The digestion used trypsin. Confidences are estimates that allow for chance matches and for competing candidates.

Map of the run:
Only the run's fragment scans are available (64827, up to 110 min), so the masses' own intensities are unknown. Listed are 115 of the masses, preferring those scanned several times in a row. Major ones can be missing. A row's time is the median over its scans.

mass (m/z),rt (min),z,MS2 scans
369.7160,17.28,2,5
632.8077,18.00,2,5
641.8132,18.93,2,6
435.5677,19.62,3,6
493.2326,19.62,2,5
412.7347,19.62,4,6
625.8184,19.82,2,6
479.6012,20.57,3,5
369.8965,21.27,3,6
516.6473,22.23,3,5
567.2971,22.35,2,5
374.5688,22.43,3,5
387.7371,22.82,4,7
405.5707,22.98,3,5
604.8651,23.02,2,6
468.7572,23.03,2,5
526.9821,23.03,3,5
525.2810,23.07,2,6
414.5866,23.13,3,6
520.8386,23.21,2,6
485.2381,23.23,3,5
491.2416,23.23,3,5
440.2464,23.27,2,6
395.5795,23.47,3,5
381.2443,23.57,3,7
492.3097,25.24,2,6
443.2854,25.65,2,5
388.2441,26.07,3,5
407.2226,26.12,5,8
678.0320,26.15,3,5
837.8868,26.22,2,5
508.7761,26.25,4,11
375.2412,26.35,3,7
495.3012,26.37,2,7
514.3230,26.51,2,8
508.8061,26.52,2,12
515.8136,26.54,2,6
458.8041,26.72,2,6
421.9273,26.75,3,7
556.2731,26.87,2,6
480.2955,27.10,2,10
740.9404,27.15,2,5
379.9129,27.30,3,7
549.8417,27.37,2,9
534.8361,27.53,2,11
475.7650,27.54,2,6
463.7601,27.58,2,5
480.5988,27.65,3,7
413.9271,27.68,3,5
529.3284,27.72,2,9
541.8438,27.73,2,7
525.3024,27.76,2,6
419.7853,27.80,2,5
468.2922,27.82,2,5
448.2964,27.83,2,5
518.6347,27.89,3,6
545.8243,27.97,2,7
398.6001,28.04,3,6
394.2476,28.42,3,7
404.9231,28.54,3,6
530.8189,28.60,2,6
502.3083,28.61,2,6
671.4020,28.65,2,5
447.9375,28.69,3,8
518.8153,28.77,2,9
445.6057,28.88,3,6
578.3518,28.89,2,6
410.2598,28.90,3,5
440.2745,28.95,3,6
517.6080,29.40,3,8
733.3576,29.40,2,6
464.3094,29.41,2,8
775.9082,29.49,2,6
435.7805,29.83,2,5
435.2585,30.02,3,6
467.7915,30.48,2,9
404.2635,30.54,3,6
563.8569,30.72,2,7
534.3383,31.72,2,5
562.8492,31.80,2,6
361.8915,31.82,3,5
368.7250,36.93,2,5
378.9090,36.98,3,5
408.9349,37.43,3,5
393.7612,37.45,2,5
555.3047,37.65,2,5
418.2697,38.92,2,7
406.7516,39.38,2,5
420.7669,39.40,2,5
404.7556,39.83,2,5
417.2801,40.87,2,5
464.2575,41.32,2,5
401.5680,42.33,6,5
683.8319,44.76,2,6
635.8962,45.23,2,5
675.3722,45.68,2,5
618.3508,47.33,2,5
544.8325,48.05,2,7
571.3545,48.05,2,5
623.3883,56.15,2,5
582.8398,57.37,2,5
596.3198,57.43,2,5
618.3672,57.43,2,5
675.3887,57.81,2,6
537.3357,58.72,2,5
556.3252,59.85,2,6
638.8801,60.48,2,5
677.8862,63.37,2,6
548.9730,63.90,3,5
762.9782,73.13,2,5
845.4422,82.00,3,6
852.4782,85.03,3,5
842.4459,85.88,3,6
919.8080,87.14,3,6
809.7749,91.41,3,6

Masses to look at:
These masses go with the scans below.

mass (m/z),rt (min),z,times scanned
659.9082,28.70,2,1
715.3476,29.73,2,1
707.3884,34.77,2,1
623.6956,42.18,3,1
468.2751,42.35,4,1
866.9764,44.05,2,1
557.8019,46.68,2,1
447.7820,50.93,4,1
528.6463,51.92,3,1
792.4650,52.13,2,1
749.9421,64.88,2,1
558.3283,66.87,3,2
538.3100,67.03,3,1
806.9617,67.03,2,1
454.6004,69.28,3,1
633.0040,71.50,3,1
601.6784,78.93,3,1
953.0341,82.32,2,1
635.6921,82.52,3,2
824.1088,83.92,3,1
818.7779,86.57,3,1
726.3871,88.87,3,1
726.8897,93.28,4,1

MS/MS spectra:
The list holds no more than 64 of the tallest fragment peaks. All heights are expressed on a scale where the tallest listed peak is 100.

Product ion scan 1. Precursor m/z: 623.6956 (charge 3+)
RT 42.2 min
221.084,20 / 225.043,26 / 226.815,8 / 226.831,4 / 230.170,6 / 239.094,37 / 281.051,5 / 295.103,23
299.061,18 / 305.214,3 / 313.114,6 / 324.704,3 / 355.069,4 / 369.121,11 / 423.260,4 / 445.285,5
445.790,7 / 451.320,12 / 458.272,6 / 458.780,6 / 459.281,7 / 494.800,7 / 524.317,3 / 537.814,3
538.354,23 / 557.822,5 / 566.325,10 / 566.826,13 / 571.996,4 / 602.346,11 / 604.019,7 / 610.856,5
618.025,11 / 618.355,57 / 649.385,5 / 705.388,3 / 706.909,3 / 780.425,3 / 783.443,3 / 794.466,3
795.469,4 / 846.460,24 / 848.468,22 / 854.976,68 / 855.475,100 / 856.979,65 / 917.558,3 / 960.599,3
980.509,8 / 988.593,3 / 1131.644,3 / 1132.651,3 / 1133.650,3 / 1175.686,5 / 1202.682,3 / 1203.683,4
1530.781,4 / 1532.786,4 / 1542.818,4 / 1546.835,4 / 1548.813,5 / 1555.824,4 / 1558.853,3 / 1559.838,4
Labelled peaks: -
Candidate peptides: no peptide assigned

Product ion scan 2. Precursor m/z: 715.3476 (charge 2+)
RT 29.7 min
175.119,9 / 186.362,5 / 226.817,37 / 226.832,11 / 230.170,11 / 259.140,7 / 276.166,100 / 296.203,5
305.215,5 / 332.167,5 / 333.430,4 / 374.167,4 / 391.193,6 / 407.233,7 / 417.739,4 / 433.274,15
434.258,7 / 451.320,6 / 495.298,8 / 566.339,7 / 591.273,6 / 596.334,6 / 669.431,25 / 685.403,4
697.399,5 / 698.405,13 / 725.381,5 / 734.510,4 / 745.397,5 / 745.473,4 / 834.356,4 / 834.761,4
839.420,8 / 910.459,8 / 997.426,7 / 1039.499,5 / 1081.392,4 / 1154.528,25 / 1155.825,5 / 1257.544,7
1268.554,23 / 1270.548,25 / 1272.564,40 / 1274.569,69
Labelled peaks: 175.119 is y1 +R | 276.166 is y2 +T | 391.193 is y3 +D | 591.273 is y5 +AE | 834.356 is y7 +Q(+0.98)N | 997.426 is y8 +Y | 433.274 is b1 +(+304.21)-Q | 596.334 is b2 +Y | 725.381 is b3 +Q(+0.98) | 839.420 is b4 +N | 910.459 is b5 +A | 1039.499 is b6 +E | 1154.528 is b7 +D | 259.140 is y2-NH3 | 374.167 is y3-NH3 | 305.215 is tag ion
Candidate peptides:
- (+304.21)-QYQ(+0.98)NAEDTR, high, 90%
- (+304.21)-QYQN(+0.98)AEDTR, very low, 5%
Same sequence; the site is what is uncertain.

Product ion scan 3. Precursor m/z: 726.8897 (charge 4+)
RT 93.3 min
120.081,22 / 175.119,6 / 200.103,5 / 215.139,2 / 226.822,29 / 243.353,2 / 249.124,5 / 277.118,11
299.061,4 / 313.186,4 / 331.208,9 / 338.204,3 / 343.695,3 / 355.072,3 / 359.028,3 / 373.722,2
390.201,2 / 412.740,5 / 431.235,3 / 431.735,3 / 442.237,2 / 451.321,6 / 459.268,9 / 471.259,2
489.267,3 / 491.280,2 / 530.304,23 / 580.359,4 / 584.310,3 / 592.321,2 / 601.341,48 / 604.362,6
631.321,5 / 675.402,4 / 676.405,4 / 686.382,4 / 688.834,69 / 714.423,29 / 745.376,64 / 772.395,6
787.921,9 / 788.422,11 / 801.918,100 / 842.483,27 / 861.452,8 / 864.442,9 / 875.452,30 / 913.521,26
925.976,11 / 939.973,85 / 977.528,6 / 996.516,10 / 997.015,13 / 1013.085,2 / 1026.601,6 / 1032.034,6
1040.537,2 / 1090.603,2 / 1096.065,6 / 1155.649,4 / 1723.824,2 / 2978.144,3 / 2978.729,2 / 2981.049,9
Labelled peaks: 175.119 is y1 +R | 331.208 is y3 +GV | 459.268 is y4 +Q | 530.304 is y5 +A | 601.341 is y6 +A | 714.423 is y7 +L | 842.483 is y8 +Q | 913.521 is y9 +A | 1026.601 is y10 +I | 1155.649 is y11 +E | 491.280 is b2 +(+304.21)-GE | 631.321 is b9²⁺ | 688.834 is b10²⁺ +D | 745.376 is b11²⁺ +I | 801.918 is b12²⁺ +L | 875.452 is b13²⁺ +F | 939.973 is b14²⁺ +E | 996.516 is b15²⁺ +I | 1032.034 is b16²⁺ +A | 1096.065 is b17²⁺ +Q | 442.237 is y4-NH3 | 584.310 is y6-NH3 | 592.321 is a3 | 200.103 is AQ internal | 249.124 is FE-CO internal | 277.118 is FE internal | 313.186 is IAQ internal | 390.201 is LFE internal | 489.267 is DILF internal | 120.081 is imm F | 997.015 is b15²⁺ 13C
Candidate peptides:
- (+304.21)-GEEVSRPSDDILFEIAQLAAQGVR, very high, 99%

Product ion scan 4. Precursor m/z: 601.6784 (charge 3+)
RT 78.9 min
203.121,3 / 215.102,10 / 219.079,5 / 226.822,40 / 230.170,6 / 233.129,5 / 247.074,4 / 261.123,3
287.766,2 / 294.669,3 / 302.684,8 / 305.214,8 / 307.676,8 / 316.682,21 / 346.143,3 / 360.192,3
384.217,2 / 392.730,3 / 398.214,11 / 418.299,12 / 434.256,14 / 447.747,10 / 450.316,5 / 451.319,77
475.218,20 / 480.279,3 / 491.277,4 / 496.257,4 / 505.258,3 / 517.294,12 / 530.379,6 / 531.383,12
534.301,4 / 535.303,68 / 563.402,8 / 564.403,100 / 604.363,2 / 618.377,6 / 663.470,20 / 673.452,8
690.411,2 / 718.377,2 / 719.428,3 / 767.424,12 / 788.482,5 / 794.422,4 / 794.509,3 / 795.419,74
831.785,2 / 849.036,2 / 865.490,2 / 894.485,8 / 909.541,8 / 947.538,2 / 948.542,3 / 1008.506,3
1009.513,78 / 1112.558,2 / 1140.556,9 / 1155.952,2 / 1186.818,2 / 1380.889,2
Labelled peaks: 451.319 is y1 +K(+304.21) | 564.403 is y2 +L | 663.470 is y3 +V | 794.509 is y4 +M | 909.541 is y5 +D | 434.256 is b1 +(+304.21)-E | 535.303 is b2 +T | 795.419 is b4 +PY | 894.485 is b5 +V | 1009.513 is b6 +D | 1140.556 is b7 +M | 517.294 is b2-H2O | 604.363 is a3 | 767.424 is a4 | 1112.558 is a7 | 215.102 is VD internal | 219.079 is DM-CO internal | 233.129 is PY-CO internal | 247.074 is DM internal | 261.123 is PY internal | 346.143 is VDM internal | 360.192 is PYV internal | 475.218 is PYVD internal | 305.214 is tag ion
Candidate peptides:
- (+304.21)-ETPYVDMVLK(+304.21), very high, 99%

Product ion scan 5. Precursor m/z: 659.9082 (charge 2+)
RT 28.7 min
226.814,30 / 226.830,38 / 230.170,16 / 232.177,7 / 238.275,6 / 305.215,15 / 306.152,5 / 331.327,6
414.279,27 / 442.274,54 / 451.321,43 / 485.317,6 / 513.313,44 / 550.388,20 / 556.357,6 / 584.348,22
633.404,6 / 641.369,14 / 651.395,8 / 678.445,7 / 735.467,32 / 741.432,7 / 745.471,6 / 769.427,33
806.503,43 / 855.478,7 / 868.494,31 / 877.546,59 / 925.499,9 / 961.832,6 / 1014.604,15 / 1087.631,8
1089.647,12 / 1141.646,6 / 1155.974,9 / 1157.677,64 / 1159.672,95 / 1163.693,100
Labelled peaks: 451.321 is y1 +K(+304.21) | 550.388 is y2 +V | 678.445 is y3 +Q | 735.467 is y4 +G | 806.503 is y5 +A | 877.546 is y6 +A | 442.274 is b1 +(+304.21)-H | 513.313 is b2 +A | 584.348 is b3 +A | 641.369 is b4 +G | 769.427 is b5 +Q | 868.494 is b6 +V | 414.279 is a1 | 485.317 is a2 | 556.357 is a3 | 741.432 is a5 | 651.395 is parent-NH3²⁺ | 305.215 is tag ion
Candidate peptides:
- (+304.21)-HAAGQVK(+304.21), very high, 99%

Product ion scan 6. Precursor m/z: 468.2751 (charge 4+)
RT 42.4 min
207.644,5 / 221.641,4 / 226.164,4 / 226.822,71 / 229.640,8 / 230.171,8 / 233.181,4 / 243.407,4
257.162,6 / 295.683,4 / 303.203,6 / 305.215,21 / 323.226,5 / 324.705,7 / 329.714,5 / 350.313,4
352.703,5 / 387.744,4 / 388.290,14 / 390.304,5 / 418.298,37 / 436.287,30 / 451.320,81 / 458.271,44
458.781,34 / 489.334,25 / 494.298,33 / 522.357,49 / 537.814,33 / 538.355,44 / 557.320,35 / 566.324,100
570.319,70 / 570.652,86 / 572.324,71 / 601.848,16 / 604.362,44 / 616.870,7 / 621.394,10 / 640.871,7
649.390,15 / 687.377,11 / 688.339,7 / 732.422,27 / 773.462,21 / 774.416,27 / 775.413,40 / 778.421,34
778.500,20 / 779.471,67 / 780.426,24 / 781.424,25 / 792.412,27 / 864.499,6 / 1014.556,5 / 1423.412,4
Labelled peaks: 451.320 is y1 +K(+304.21) | 226.164 is y1²⁺ | 538.355 is y2 +S | 352.703 is y12⁴⁺ | 295.683 is b2²⁺ +(+304.21)-RE | 387.744 is b4²⁺ +IA | 458.781 is b6²⁺ +AA | 494.298 is b7²⁺ +A | 537.814 is b8²⁺ +S | 566.324 is b9²⁺ +G | 601.848 is b10²⁺ +A | 649.390 is y3-NH3 | 324.705 is y3-H2O²⁺ | 557.320 is b9-H2O²⁺ | 305.215 is tag ion
Candidate peptides:
- (+304.21)-REIAAAASGAQSK(+304.21) with an M+2 precursor, moderate, 70%
- (+304.21)-REIAAAASGAQ(+0.98)SK(+304.21) with an M+1 precursor, very low, 20%
The 1 Da shift has two readings: isotope or deamidation.

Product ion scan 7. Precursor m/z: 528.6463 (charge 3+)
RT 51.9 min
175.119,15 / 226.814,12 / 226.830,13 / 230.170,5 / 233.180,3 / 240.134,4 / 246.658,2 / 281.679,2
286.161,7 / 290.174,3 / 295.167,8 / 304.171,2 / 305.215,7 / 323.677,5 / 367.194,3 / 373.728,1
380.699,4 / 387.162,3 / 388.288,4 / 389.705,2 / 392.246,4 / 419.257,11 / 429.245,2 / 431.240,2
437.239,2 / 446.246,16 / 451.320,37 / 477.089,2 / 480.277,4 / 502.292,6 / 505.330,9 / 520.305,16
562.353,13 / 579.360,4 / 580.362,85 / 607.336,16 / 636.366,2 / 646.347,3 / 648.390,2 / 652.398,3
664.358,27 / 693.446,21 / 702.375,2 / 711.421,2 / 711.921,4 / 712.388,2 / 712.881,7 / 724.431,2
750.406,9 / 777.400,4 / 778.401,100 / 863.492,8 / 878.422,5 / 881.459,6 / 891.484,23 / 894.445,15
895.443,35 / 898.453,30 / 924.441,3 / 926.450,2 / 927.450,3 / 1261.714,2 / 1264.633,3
Labelled peaks: 451.320 is y1 +K(+304.21) | 580.362 is y2 +E | 693.446 is y3 +I | 419.257 is b1 +(+304.21)-N | 520.305 is b2 +T | 607.336 is b3 +S | 664.358 is b4 +G | 778.401 is b5 +N | 891.484 is b6 +L | 562.353 is y2-H2O | 281.679 is y2-H2O²⁺ | 502.292 is b2-H2O | 646.347 is b4-H2O | 636.366 is a4 | 750.406 is a5 | 863.492 is a6 | 305.215 is tag ion
Candidate peptides:
- (+304.21)-NTSGNLIEK(+304.21), very high, 99%

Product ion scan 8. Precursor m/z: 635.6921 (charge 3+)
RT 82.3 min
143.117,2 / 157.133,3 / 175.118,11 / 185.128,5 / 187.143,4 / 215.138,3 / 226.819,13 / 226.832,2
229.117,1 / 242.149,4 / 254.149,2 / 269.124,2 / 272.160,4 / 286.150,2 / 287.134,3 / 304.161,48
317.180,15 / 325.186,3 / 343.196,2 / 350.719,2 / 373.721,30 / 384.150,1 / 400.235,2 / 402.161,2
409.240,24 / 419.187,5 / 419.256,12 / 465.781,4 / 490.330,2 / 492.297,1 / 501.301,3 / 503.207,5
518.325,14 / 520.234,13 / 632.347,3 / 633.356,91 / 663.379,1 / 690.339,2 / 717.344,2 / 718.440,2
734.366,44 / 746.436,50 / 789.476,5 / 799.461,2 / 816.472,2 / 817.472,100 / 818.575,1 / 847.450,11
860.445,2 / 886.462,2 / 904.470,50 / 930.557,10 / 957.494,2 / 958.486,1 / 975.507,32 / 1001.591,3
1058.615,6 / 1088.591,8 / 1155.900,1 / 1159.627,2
Labelled peaks: 175.118 is y1 +R | 304.161 is y2 +E | 419.187 is y3 +D | 520.234 is y4 +T | 734.366 is y6 +TI | 847.450 is y7 +I | 904.470 is y8 +G | 975.507 is y9 +A | 1088.591 is y10 +L | 1159.627 is y11 +A | 419.256 is b1 +(+304.21)-N | 518.325 is b2 +V | 633.356 is b3 +D | 746.436 is b4 +L | 817.472 is b5 +A | 930.557 is b6 +L | 1001.591 is b7 +A | 1058.615 is b8 +G | 286.150 is y2-H2O | 287.134 is y2-NH3 | 402.161 is y3-NH3 | 503.207 is y4-NH3 | 717.344 is y6-NH3 | 886.462 is y8-H2O | 957.494 is y9-H2O | 958.486 is y9-NH3 | 501.301 is b2-NH3 | 799.461 is b5-H2O | 490.330 is a2 | 718.440 is a4 | 789.476 is a5 | 157.133 is LA-CO internal | 185.128 is LA internal | 187.143 is IT-CO internal | 215.138 is IT internal | 229.117 is DL internal | 242.149 is LAG internal | 254.149 is GIT-H2O internal | 272.160 is GIT internal | 343.196 is AGIT internal
Candidate peptides:
- (+304.21)-NVDLALAGITITDER, very high, 99%

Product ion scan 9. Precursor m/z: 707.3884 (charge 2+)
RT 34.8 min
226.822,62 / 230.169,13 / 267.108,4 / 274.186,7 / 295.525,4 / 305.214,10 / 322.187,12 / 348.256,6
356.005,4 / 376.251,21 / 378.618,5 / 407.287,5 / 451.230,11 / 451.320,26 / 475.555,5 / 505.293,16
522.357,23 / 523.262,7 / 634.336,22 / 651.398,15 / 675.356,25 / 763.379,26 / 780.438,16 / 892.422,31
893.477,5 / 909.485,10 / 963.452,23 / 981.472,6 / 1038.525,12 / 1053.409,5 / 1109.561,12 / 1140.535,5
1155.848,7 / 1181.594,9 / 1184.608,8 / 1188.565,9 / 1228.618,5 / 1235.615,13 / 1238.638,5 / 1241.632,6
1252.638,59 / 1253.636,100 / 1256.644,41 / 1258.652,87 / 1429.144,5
Labelled peaks: 451.320 is y1 +K(+304.21) | 522.357 is y2 +A | 651.398 is y3 +E | 780.438 is y4 +E | 909.485 is y5 +E | 1038.525 is y6 +E | 376.251 is b1 +(+304.21)-A | 505.293 is b2 +E | 634.336 is b3 +E | 763.379 is b4 +E | 892.422 is b5 +E | 963.452 is b6 +A | 348.256 is a1 | 305.214 is tag ion
Candidate peptides:
- (+304.21)-AEEEEAK(+304.21), very high, 99%

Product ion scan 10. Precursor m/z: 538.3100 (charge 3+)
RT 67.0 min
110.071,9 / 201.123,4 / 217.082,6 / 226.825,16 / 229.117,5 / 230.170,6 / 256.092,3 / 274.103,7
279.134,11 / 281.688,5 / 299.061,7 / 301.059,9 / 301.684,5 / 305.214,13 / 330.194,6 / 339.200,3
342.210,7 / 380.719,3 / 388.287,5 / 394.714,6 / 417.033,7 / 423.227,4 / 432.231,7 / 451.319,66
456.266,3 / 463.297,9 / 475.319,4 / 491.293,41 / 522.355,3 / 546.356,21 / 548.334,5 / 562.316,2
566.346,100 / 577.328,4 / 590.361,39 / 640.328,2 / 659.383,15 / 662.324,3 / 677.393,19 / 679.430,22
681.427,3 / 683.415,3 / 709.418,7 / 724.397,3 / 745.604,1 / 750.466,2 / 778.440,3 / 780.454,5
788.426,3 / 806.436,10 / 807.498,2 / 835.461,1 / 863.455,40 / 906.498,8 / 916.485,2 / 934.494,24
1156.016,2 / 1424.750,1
Labelled peaks: 451.319 is y1 +K(+304.21) | 566.346 is y2 +D | 679.430 is y3 +L | 750.466 is y4 +A | 491.293 is b1 +(+304.21)-W | 590.361 is b2 +V | 677.393 is b3 +S | 806.436 is b4 +E | 863.455 is b5 +G | 934.494 is b6 +A | 548.334 is y2-H2O | 659.383 is b3-H2O | 788.426 is b4-H2O | 916.485 is b6-H2O | 463.297 is a1 | 778.440 is a4 | 835.461 is a5 | 906.498 is a6 | 201.123 is LD-CO internal | 217.082 is SE internal | 229.117 is LD internal | 256.092 is SEG-H2O internal | 274.103 is SEG internal | 305.214 is tag ion
Candidate peptides:
- (+304.21)-WVSEGALDK(+304.21), very high, 99%

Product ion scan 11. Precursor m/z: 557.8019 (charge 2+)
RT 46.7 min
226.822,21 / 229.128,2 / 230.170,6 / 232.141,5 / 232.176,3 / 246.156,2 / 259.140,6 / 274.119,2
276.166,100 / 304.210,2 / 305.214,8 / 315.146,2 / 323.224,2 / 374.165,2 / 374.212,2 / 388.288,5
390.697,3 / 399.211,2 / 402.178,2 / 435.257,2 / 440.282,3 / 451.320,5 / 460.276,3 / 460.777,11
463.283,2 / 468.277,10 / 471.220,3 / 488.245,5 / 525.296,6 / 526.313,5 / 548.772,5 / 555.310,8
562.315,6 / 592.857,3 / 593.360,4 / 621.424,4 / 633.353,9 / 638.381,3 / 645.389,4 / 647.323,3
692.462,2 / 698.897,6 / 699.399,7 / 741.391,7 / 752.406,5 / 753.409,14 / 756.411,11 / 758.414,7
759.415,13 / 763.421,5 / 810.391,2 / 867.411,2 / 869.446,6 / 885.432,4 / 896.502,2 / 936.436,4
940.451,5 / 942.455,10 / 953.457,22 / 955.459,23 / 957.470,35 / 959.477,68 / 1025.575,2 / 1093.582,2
Labelled peaks: -
Candidate peptides: not identified

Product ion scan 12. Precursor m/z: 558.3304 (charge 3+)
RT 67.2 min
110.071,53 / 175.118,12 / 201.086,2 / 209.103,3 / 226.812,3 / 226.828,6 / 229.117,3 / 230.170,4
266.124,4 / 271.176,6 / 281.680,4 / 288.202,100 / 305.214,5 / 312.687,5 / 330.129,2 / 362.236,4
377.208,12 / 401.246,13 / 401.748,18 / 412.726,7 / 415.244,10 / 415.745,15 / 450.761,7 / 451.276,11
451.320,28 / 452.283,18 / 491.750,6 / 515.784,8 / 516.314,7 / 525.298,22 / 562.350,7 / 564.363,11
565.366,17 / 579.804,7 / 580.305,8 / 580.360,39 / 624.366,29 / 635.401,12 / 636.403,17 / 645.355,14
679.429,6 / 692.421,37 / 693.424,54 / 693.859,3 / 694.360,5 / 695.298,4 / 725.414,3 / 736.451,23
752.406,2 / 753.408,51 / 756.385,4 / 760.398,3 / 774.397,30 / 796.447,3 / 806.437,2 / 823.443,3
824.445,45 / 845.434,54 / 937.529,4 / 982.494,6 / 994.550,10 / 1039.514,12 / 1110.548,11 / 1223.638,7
Labelled peaks: 451.320 is y1 +K(+304.21) | 580.360 is y2 +E | 679.429 is y3 +V | 736.451 is y4 +G | 362.236 is b1 +(+304.21)-G | 525.298 is b2 +Y | 624.366 is b3 +V | 753.408 is b4 +E | 824.445 is b5 +A | 937.529 is b6 +L | 994.550 is b7 +G | 562.350 is y2-H2O | 281.680 is y2-H2O²⁺ | 806.437 is b5-H2O | 725.414 is a4 | 796.447 is a5 | 305.214 is tag ion
Candidate peptides:
- (+304.21)-GYVEALGVEK(+304.21), very high, 99%
Likely interfering peptide: (+304.21)-FLAGHAEELDLR/3 at m/z 558.98, with 175.118 is y1 | 288.202 is y2 | 516.314 is y4 | 565.366 is b2 | 636.403 is b3 | 645.355 is y5 | 693.424 is b4 | 774.397 is y6 | 845.434 is y7 | 982.494 is y8 | 1039.514 is y9 | 1110.548 is y10 | 1223.638 is y11

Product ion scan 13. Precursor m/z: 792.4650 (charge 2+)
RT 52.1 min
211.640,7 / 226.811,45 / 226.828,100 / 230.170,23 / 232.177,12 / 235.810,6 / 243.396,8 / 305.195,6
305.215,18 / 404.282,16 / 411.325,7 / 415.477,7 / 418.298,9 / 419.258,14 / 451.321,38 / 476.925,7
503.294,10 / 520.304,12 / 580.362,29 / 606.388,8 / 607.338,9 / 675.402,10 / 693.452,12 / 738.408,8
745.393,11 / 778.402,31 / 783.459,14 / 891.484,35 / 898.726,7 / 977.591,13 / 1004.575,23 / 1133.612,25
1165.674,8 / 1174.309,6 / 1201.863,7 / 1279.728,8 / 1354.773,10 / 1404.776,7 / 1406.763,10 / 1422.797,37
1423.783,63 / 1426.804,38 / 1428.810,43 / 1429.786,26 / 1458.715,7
Same neutral mass as scan 7, in a different charge state and at about the same time. The peaks in common include that scan's b1, b2, b3, b5, b6, y1, y2 and y3.
Labelled peaks: 451.321 is y1 +K(+304.21) | 580.362 is y2 +E | 693.452 is y3 +I | 977.591 is y6 +GNL | 1165.674 is y8 +TS | 419.258 is b1 +(+304.21)-N | 520.304 is b2 +T | 607.338 is b3 +S | 778.402 is b5 +GN | 891.484 is b6 +L | 1004.575 is b7 +I | 1133.612 is b8 +E | 783.459 is parent-H2O²⁺ | 305.215 is tag ion
Candidate peptides:
- (+304.21)-NTSGNLIEK(+304.21), very high, 99%

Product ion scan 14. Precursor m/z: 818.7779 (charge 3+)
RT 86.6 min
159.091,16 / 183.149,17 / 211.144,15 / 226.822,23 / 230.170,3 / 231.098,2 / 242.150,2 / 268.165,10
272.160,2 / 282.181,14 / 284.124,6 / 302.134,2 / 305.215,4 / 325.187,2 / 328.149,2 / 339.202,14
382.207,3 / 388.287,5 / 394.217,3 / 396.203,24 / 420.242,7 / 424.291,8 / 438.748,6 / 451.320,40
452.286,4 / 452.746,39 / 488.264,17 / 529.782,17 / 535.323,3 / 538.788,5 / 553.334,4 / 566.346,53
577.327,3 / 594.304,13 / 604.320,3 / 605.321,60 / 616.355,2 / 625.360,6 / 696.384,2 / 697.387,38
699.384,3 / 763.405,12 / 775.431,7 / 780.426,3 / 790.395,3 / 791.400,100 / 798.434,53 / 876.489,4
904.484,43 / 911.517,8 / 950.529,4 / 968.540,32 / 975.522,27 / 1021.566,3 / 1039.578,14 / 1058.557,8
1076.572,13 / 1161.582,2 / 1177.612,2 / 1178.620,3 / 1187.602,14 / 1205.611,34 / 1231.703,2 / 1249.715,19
Labelled peaks: 451.320 is y1 +K(+304.21) | 566.346 is y2 +D | 697.387 is y3 +M | 798.434 is y4 +T | 911.517 is y5 +L | 968.540 is y6 +G | 1039.578 is y7 +A | 1249.715 is y9 +PL | 625.360 is y9²⁺ | 420.242 is b1 +(+304.21)-D | 605.321 is b3 +GQ | 791.400 is b4 +W | 904.484 is b5 +I | 975.522 is b6 +A | 1076.572 is b7 +T | 1205.611 is b8 +E | 780.426 is y4-H2O | 950.529 is y6-H2O | 1021.566 is y7-H2O | 1231.703 is y9-H2O | 616.355 is y9-H2O²⁺ | 1058.557 is b7-H2O | 1187.602 is b8-H2O | 577.327 is a3 | 763.405 is a4 | 876.489 is a5 | 1177.612 is a8 | 183.149 is PL-CO internal | 211.144 is PL internal | 231.098 is TE internal | 242.150 is LAG internal | 272.160 is GLT internal | 282.181 is PLA internal | 284.124 is ATE-H2O internal | 302.134 is ATE internal | 328.149 is TEP internal | 339.202 is PLAG internal | 452.286 is PLAGL internal | 553.334 is PLAGLT internal | 159.091 is imm W | 305.215 is tag ion | 1178.620 is a8 13C
Candidate peptides:
- (+304.21)-DGQWIATEPLAGLTMDK(+304.21), very high, 99%

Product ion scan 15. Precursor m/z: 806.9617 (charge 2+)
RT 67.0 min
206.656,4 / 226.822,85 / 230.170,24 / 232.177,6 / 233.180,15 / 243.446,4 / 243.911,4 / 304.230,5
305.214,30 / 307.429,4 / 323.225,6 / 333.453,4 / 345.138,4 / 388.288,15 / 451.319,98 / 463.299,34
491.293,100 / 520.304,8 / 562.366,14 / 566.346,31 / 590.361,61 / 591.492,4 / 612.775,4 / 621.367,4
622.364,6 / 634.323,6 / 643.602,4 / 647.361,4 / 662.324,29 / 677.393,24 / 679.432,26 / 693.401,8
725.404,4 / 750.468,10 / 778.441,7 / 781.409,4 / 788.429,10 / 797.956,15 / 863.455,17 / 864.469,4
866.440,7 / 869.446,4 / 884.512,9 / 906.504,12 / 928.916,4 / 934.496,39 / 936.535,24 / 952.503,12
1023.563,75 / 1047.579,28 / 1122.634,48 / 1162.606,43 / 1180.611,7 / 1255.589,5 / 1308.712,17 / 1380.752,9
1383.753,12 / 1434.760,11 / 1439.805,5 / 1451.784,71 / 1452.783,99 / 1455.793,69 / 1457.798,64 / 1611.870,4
The same neutral mass as scan 10, in a different charge state and at about the same time. The peaks in common include scan 10's b2, b3, b5, b6, y1, y2, y3 and y4.
Labelled peaks: 451.319 is y1 +K(+304.21) | 566.346 is y2 +D | 679.432 is y3 +L | 750.468 is y4 +A | 936.535 is y6 +EG | 1023.563 is y7 +S | 1122.634 is y8 +V | 491.293 is b1 +(+304.21)-W | 590.361 is b2 +V | 677.393 is b3 +S | 863.455 is b5 +EG | 934.496 is b6 +A | 1047.579 is b7 +L | 1162.606 is b8 +D | 788.429 is b4-H2O | 463.299 is a1 | 562.366 is a2 | 906.504 is a6 | 797.956 is parent-H2O²⁺ | 345.138 is SEGA internal | 305.214 is tag ion
Candidate peptides:
- (+304.21)-WVSEGALDK(+304.21), very high, 99%

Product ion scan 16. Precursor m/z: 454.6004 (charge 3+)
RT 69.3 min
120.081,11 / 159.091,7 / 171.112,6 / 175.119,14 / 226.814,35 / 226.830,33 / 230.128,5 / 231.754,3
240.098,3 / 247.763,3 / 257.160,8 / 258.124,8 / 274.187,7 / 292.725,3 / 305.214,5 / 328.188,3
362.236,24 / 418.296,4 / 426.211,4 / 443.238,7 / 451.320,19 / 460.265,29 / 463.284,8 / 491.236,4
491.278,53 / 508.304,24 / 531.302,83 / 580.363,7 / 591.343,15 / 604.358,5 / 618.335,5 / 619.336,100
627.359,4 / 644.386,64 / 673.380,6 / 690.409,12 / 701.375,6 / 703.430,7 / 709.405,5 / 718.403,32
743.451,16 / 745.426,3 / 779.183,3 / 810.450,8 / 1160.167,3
Labelled peaks: 175.119 is y1 +R | 274.187 is y2 +V | 460.265 is y3 +W | 531.302 is y4 +A | 644.386 is y5 +I | 743.451 is y6 +V | 362.236 is b1 +(+304.21)-G | 491.278 is b2 +E | 619.336 is b3 +Q | 718.403 is b4 +V | 257.160 is y2-NH3 | 443.238 is y3-NH3 | 627.359 is y5-NH3 | 701.375 is b4-NH3 | 463.284 is a2 | 591.343 is a3 | 690.409 is a4 | 230.128 is AW-CO internal | 258.124 is AW internal | 159.091 is imm W | 305.214 is tag ion
Candidate peptides:
- (+304.21)-GEQVIAWVR, very high, 99%

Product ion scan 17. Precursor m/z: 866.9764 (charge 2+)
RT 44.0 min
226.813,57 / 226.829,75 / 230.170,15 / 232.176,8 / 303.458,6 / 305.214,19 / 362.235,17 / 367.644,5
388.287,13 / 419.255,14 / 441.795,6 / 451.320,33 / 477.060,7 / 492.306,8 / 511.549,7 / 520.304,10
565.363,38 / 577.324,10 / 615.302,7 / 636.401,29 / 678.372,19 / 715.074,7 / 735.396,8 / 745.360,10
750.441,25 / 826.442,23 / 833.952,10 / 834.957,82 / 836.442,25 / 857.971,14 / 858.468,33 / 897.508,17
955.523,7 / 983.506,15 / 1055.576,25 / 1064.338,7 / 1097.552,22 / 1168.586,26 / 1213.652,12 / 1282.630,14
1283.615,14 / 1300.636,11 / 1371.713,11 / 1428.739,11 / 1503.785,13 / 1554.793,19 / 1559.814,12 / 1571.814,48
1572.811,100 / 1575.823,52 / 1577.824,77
Labelled peaks: 451.320 is y1 +K(+304.21) | 565.363 is y2 +N | 636.401 is y3 +A | 750.441 is y4 +N | 897.508 is y5 +F | 1055.576 is y7 +GT | 1213.652 is y9 +GT | 1371.713 is y11 +GT | 362.235 is b1 +(+304.21)-G | 419.255 is b2 +G | 520.304 is b3 +T | 577.324 is b4 +G | 678.372 is b5 +T | 735.396 is b6 +G | 836.442 is b7 +T | 983.506 is b8 +F | 1097.552 is b9 +N | 1168.586 is b10 +A | 1282.630 is b11 +N | 492.306 is a3 | 857.971 is parent-H2O²⁺ | 858.468 is parent-NH3²⁺ | 305.214 is tag ion
Candidate peptides:
- (+304.21)-GGTGTGTFNANK(+304.21), very high, 99%

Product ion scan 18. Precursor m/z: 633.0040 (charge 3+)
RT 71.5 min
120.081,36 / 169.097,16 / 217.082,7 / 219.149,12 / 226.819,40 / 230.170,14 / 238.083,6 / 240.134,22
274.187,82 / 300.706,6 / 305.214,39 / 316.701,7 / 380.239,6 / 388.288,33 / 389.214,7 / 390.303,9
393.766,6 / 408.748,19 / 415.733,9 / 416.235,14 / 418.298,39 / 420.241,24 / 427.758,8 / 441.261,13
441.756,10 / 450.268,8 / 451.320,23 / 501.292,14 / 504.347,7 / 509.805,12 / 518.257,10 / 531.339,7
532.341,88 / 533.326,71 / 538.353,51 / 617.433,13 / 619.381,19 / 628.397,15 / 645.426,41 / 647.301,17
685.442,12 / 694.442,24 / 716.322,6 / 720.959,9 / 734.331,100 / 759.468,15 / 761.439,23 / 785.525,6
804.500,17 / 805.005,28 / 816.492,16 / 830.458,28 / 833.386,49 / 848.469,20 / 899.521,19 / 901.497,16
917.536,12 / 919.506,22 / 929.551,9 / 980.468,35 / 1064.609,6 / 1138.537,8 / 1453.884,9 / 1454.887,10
Labelled peaks: 274.187 is y2 +VR | 389.214 is y3 +D | 518.257 is y4 +E | 647.301 is y5 +E | 734.331 is y6 +S | 980.468 is y8 +FV | 1138.537 is y10 +GT | 418.298 is b1 +(+304.21)-I | 532.341 is b2 +N | 645.426 is b3 +L | 759.468 is b4 +N | 816.492 is b5 +G | 917.536 is b6 +T | 1064.609 is b7 +F | 716.322 is y6-H2O | 628.397 is b3-NH3 | 899.521 is b6-H2O | 390.303 is a1 | 504.347 is a2 | 617.433 is a3 | 217.082 is SE internal | 120.081 is imm F | 305.214 is tag ion
Candidate peptides:
- (+304.21)-INLNGTFVSEEDVR, very high, 99%

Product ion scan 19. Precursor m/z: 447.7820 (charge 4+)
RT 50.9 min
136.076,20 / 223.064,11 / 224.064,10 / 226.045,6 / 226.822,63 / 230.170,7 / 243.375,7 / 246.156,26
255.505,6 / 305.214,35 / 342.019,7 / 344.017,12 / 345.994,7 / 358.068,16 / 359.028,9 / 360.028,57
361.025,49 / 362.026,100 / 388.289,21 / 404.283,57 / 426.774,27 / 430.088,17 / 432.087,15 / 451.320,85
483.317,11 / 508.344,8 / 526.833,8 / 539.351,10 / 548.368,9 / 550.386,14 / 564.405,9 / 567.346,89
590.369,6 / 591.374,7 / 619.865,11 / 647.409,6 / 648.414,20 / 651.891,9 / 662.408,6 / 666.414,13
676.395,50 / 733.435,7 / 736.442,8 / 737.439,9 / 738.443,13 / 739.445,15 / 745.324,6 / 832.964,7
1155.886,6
Labelled peaks: 451.320 is y1 +K(+304.21) | 550.386 is y2 +V | 426.774 is b2²⁺ +(+304.21)-DK(+304.21) | 483.317 is b3²⁺ +I | 526.833 is b4²⁺ +S | 619.865 is b6²⁺ +AD | 647.409 is y3-H2O | 305.214 is tag ion
Candidate peptides:
- (+304.21)-DK(+304.21)ISADVK(+304.21), very high, 99%

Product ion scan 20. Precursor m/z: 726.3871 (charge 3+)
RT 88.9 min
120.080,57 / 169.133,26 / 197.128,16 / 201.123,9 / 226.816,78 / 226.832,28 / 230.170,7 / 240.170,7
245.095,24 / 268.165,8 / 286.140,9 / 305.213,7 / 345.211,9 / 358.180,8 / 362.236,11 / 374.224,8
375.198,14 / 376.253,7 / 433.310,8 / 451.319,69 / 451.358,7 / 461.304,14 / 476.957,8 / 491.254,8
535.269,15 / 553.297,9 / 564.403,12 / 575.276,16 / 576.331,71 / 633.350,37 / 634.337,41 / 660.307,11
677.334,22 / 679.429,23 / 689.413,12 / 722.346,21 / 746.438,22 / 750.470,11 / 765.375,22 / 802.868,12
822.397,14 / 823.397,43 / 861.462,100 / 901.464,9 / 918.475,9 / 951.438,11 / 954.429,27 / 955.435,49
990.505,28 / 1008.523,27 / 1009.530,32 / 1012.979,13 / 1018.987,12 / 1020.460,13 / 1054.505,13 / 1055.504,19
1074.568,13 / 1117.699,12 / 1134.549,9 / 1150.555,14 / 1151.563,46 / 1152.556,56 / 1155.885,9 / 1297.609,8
Labelled peaks: 491.254 is y4 | 677.334 is y5 +W | 918.475 is y7 +QI | 1074.568 is y9 +GV | 901.464 is y16²⁺ | 376.253 is b1 +(+304.21)-A | 633.350 is b4 +AAD | 746.438 is b5 +L | 990.505 is b7 +ED | 660.307 is y5-NH3 | 305.213 is tag ion
Candidate peptides:
- (+304.21)-AAADLEDLGVQIWTNTR, high, 90%
Likely interfering peptide: (+304.21)-DDVMGESLYNPM(+15.99)LPGIVADLK(+304.21)/4 at m/z 726.13, with 451.319 is y1 | 535.269 is b2 | 564.403 is y2 | 634.337 is b3 | 679.429 is y3 | 750.470 is y4 | 765.375 is b4 | 822.397 is b5 | 951.438 is b6 | 1151.563 is b8

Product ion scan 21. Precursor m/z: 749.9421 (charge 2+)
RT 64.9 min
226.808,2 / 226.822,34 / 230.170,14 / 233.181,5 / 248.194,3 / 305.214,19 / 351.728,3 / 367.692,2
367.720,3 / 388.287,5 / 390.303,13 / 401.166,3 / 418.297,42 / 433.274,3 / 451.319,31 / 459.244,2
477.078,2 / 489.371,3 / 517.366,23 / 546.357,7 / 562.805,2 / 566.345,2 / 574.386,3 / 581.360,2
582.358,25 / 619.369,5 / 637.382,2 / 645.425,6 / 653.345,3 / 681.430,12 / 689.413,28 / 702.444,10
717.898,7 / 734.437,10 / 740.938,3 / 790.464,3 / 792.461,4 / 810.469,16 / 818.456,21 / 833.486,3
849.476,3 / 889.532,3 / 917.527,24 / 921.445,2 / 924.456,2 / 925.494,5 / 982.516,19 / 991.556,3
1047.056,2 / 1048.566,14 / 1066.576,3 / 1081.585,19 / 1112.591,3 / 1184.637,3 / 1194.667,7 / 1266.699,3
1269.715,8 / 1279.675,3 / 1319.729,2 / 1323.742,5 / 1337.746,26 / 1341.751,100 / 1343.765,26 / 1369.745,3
Labelled peaks: 451.319 is y1 +K(+304.21) | 582.358 is y2 +M | 681.430 is y3 +V | 810.469 is y4 +E | 925.494 is y5 +D | 982.516 is y6 +G | 1081.585 is y7 +V | 418.297 is b1 +(+304.21)-L | 517.366 is b2 +V | 574.386 is b3 +G | 689.413 is b4 +D | 818.456 is b5 +E | 917.527 is b6 +V | 1048.566 is b7 +M | 792.461 is y4-H2O | 390.303 is a1 | 489.371 is a2 | 790.464 is a5 | 889.532 is a6 | 740.938 is parent-H2O²⁺ | 401.166 is VGDE internal | 305.214 is tag ion
Candidate peptides:
- (+304.21)-LVGDEVMK(+304.21), very high, 99%

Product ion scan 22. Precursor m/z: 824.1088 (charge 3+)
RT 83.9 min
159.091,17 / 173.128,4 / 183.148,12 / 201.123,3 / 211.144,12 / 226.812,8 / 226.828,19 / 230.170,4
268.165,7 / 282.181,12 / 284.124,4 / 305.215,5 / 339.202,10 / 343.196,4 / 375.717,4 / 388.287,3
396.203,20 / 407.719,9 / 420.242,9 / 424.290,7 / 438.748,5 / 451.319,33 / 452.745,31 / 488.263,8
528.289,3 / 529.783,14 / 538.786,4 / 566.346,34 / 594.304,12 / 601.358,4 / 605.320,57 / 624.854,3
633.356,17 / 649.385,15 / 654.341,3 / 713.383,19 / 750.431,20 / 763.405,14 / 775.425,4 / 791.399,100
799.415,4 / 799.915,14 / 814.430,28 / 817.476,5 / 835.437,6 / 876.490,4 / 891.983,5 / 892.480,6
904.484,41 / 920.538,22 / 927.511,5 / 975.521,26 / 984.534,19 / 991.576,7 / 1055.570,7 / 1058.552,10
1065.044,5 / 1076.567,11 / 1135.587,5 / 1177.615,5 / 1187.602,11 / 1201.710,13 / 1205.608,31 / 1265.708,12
Relative to scan 14, the neutral mass is about 15.99 Da heavier. Shared peaks include that scan's b3, b4, b5, b6, b7, b8, y1 and y2. Shifted by that mass: that scan's y3 to 713.383, y4 to 814.430, y5 to 927.511, y6 to 984.534, y7 to 1055.570.
Labelled peaks: 451.319 is y1 +K(+304.21) | 566.346 is y2 +D | 713.383 is y3 +M(+15.99) | 814.430 is y4 +T | 407.719 is y4²⁺ | 927.511 is y5 +L | 984.534 is y6 +G | 1055.570 is y7 +A | 528.289 is y7²⁺ | 1265.708 is y9 +PL | 633.356 is y9²⁺ | 420.242 is b1 +(+304.21)-D | 605.320 is b3 +GQ | 791.399 is b4 +W | 904.484 is b5 +I | 975.521 is b6 +A | 1076.567 is b7 +T | 1205.608 is b8 +E | 649.385 is y3-CH4SO | 750.431 is y4-CH4SO | 375.717 is y4-CH4SO²⁺ | 920.538 is y6-CH4SO | 991.576 is y7-CH4SO | 1201.710 is y9-CH4SO | 601.358 is y9-CH4SO²⁺ | 1058.552 is b7-H2O | 1187.602 is b8-H2O | 763.405 is a4 | 876.490 is a5 | 1177.615 is a8 | 183.148 is PL-CO internal | 211.144 is PL internal | 282.181 is PLA internal | 339.202 is PLAG internal | 343.196 is AGLT internal | 159.091 is imm W | 305.215 is tag ion
Candidate peptides:
- (+304.21)-DGQWIATEPLAGLTM(+15.99)DK(+304.21), very high, 99%

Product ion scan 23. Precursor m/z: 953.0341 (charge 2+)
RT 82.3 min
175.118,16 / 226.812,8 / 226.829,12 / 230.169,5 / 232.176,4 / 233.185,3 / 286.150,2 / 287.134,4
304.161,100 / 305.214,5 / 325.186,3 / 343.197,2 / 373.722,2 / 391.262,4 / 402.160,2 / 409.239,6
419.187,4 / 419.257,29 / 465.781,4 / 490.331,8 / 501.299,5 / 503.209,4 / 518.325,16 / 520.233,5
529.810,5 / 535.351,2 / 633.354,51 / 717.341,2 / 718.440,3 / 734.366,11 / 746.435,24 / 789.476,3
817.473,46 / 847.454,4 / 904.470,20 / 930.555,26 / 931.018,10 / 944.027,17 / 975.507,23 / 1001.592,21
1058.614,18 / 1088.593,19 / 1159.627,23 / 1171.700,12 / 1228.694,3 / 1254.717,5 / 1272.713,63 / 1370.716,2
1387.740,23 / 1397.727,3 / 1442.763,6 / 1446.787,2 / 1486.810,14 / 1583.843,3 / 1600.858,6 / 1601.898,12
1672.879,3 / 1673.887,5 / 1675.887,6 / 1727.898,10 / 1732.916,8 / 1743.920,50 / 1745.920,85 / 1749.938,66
The same neutral mass as scan 8, in a different charge state and at about the same time. The peaks in common include scan 8's y3, y4, y6, y7, y8, y9, y10 and y11.
Labelled peaks: 175.118 is y1 +R | 304.161 is y2 +E | 419.187 is y3 +D | 520.233 is y4 +T | 734.366 is y6 +TI | 847.454 is y7 +I | 904.470 is y8 +G | 975.507 is y9 +A | 1088.593 is y10 +L | 1159.627 is y11 +A | 1272.713 is y12 +L | 1387.740 is y13 +D | 1486.810 is y14 +V | 419.257 is b1 +(+304.21)-N | 518.325 is b2 +V | 633.354 is b3 +D | 746.435 is b4 +L | 817.473 is b5 +A | 930.555 is b6 +L | 1001.592 is b7 +A | 1058.614 is b8 +G | 1171.700 is b9 +I | 1601.898 is b13 | 286.150 is y2-H2O | 287.134 is y2-NH3 | 402.160 is y3-NH3 | 503.209 is y4-NH3 | 717.341 is y6-NH3 | 1370.716 is y13-NH3 | 501.299 is b2-NH3 | 391.262 is a1 | 490.331 is a2 | 718.440 is a4 | 789.476 is a5 | 944.027 is parent-H2O²⁺ | 343.197 is AGIT internal | 305.214 is tag ion
Candidate peptides:
- (+304.21)-NVDLALAGITITDER, very high, 99%

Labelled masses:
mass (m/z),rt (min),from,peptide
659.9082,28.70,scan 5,(+304.21)-HAAGQVK(+304.21)
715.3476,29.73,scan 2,(+304.21)-QYQ(+0.98)NAEDTR (site uncertain)
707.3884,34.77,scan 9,(+304.21)-AEEEEAK(+304.21)
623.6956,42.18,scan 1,unknown
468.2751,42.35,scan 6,(+304.21)-REIAAAASGAQSK(+304.21) with an M+2 precursor (uncertain)
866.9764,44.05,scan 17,(+304.21)-GGTGTGTFNANK(+304.21)
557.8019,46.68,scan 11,unknown
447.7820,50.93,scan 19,(+304.21)-DK(+304.21)ISADVK(+304.21)
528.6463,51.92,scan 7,(+304.21)-NTSGNLIEK(+304.21)
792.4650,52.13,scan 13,(+304.21)-NTSGNLIEK(+304.21)
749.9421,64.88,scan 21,(+304.21)-LVGDEVMK(+304.21)
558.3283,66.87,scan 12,(+304.21)-GYVEALGVEK(+304.21)
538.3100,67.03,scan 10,(+304.21)-WVSEGALDK(+304.21)
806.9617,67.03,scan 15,(+304.21)-WVSEGALDK(+304.21)
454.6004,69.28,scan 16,(+304.21)-GEQVIAWVR
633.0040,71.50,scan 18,(+304.21)-INLNGTFVSEEDVR
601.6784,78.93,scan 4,(+304.21)-ETPYVDMVLK(+304.21)
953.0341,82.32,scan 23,(+304.21)-NVDLALAGITITDER
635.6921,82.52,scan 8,(+304.21)-NVDLALAGITITDER
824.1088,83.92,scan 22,(+304.21)-DGQWIATEPLAGLTM(+15.99)DK(+304.21)
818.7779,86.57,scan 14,(+304.21)-DGQWIATEPLAGLTMDK(+304.21)
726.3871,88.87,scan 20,(+304.21)-AAADLEDLGVQIWTNTR
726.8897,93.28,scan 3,(+304.21)-GEEVSRPSDDILFEIAQLAAQGVR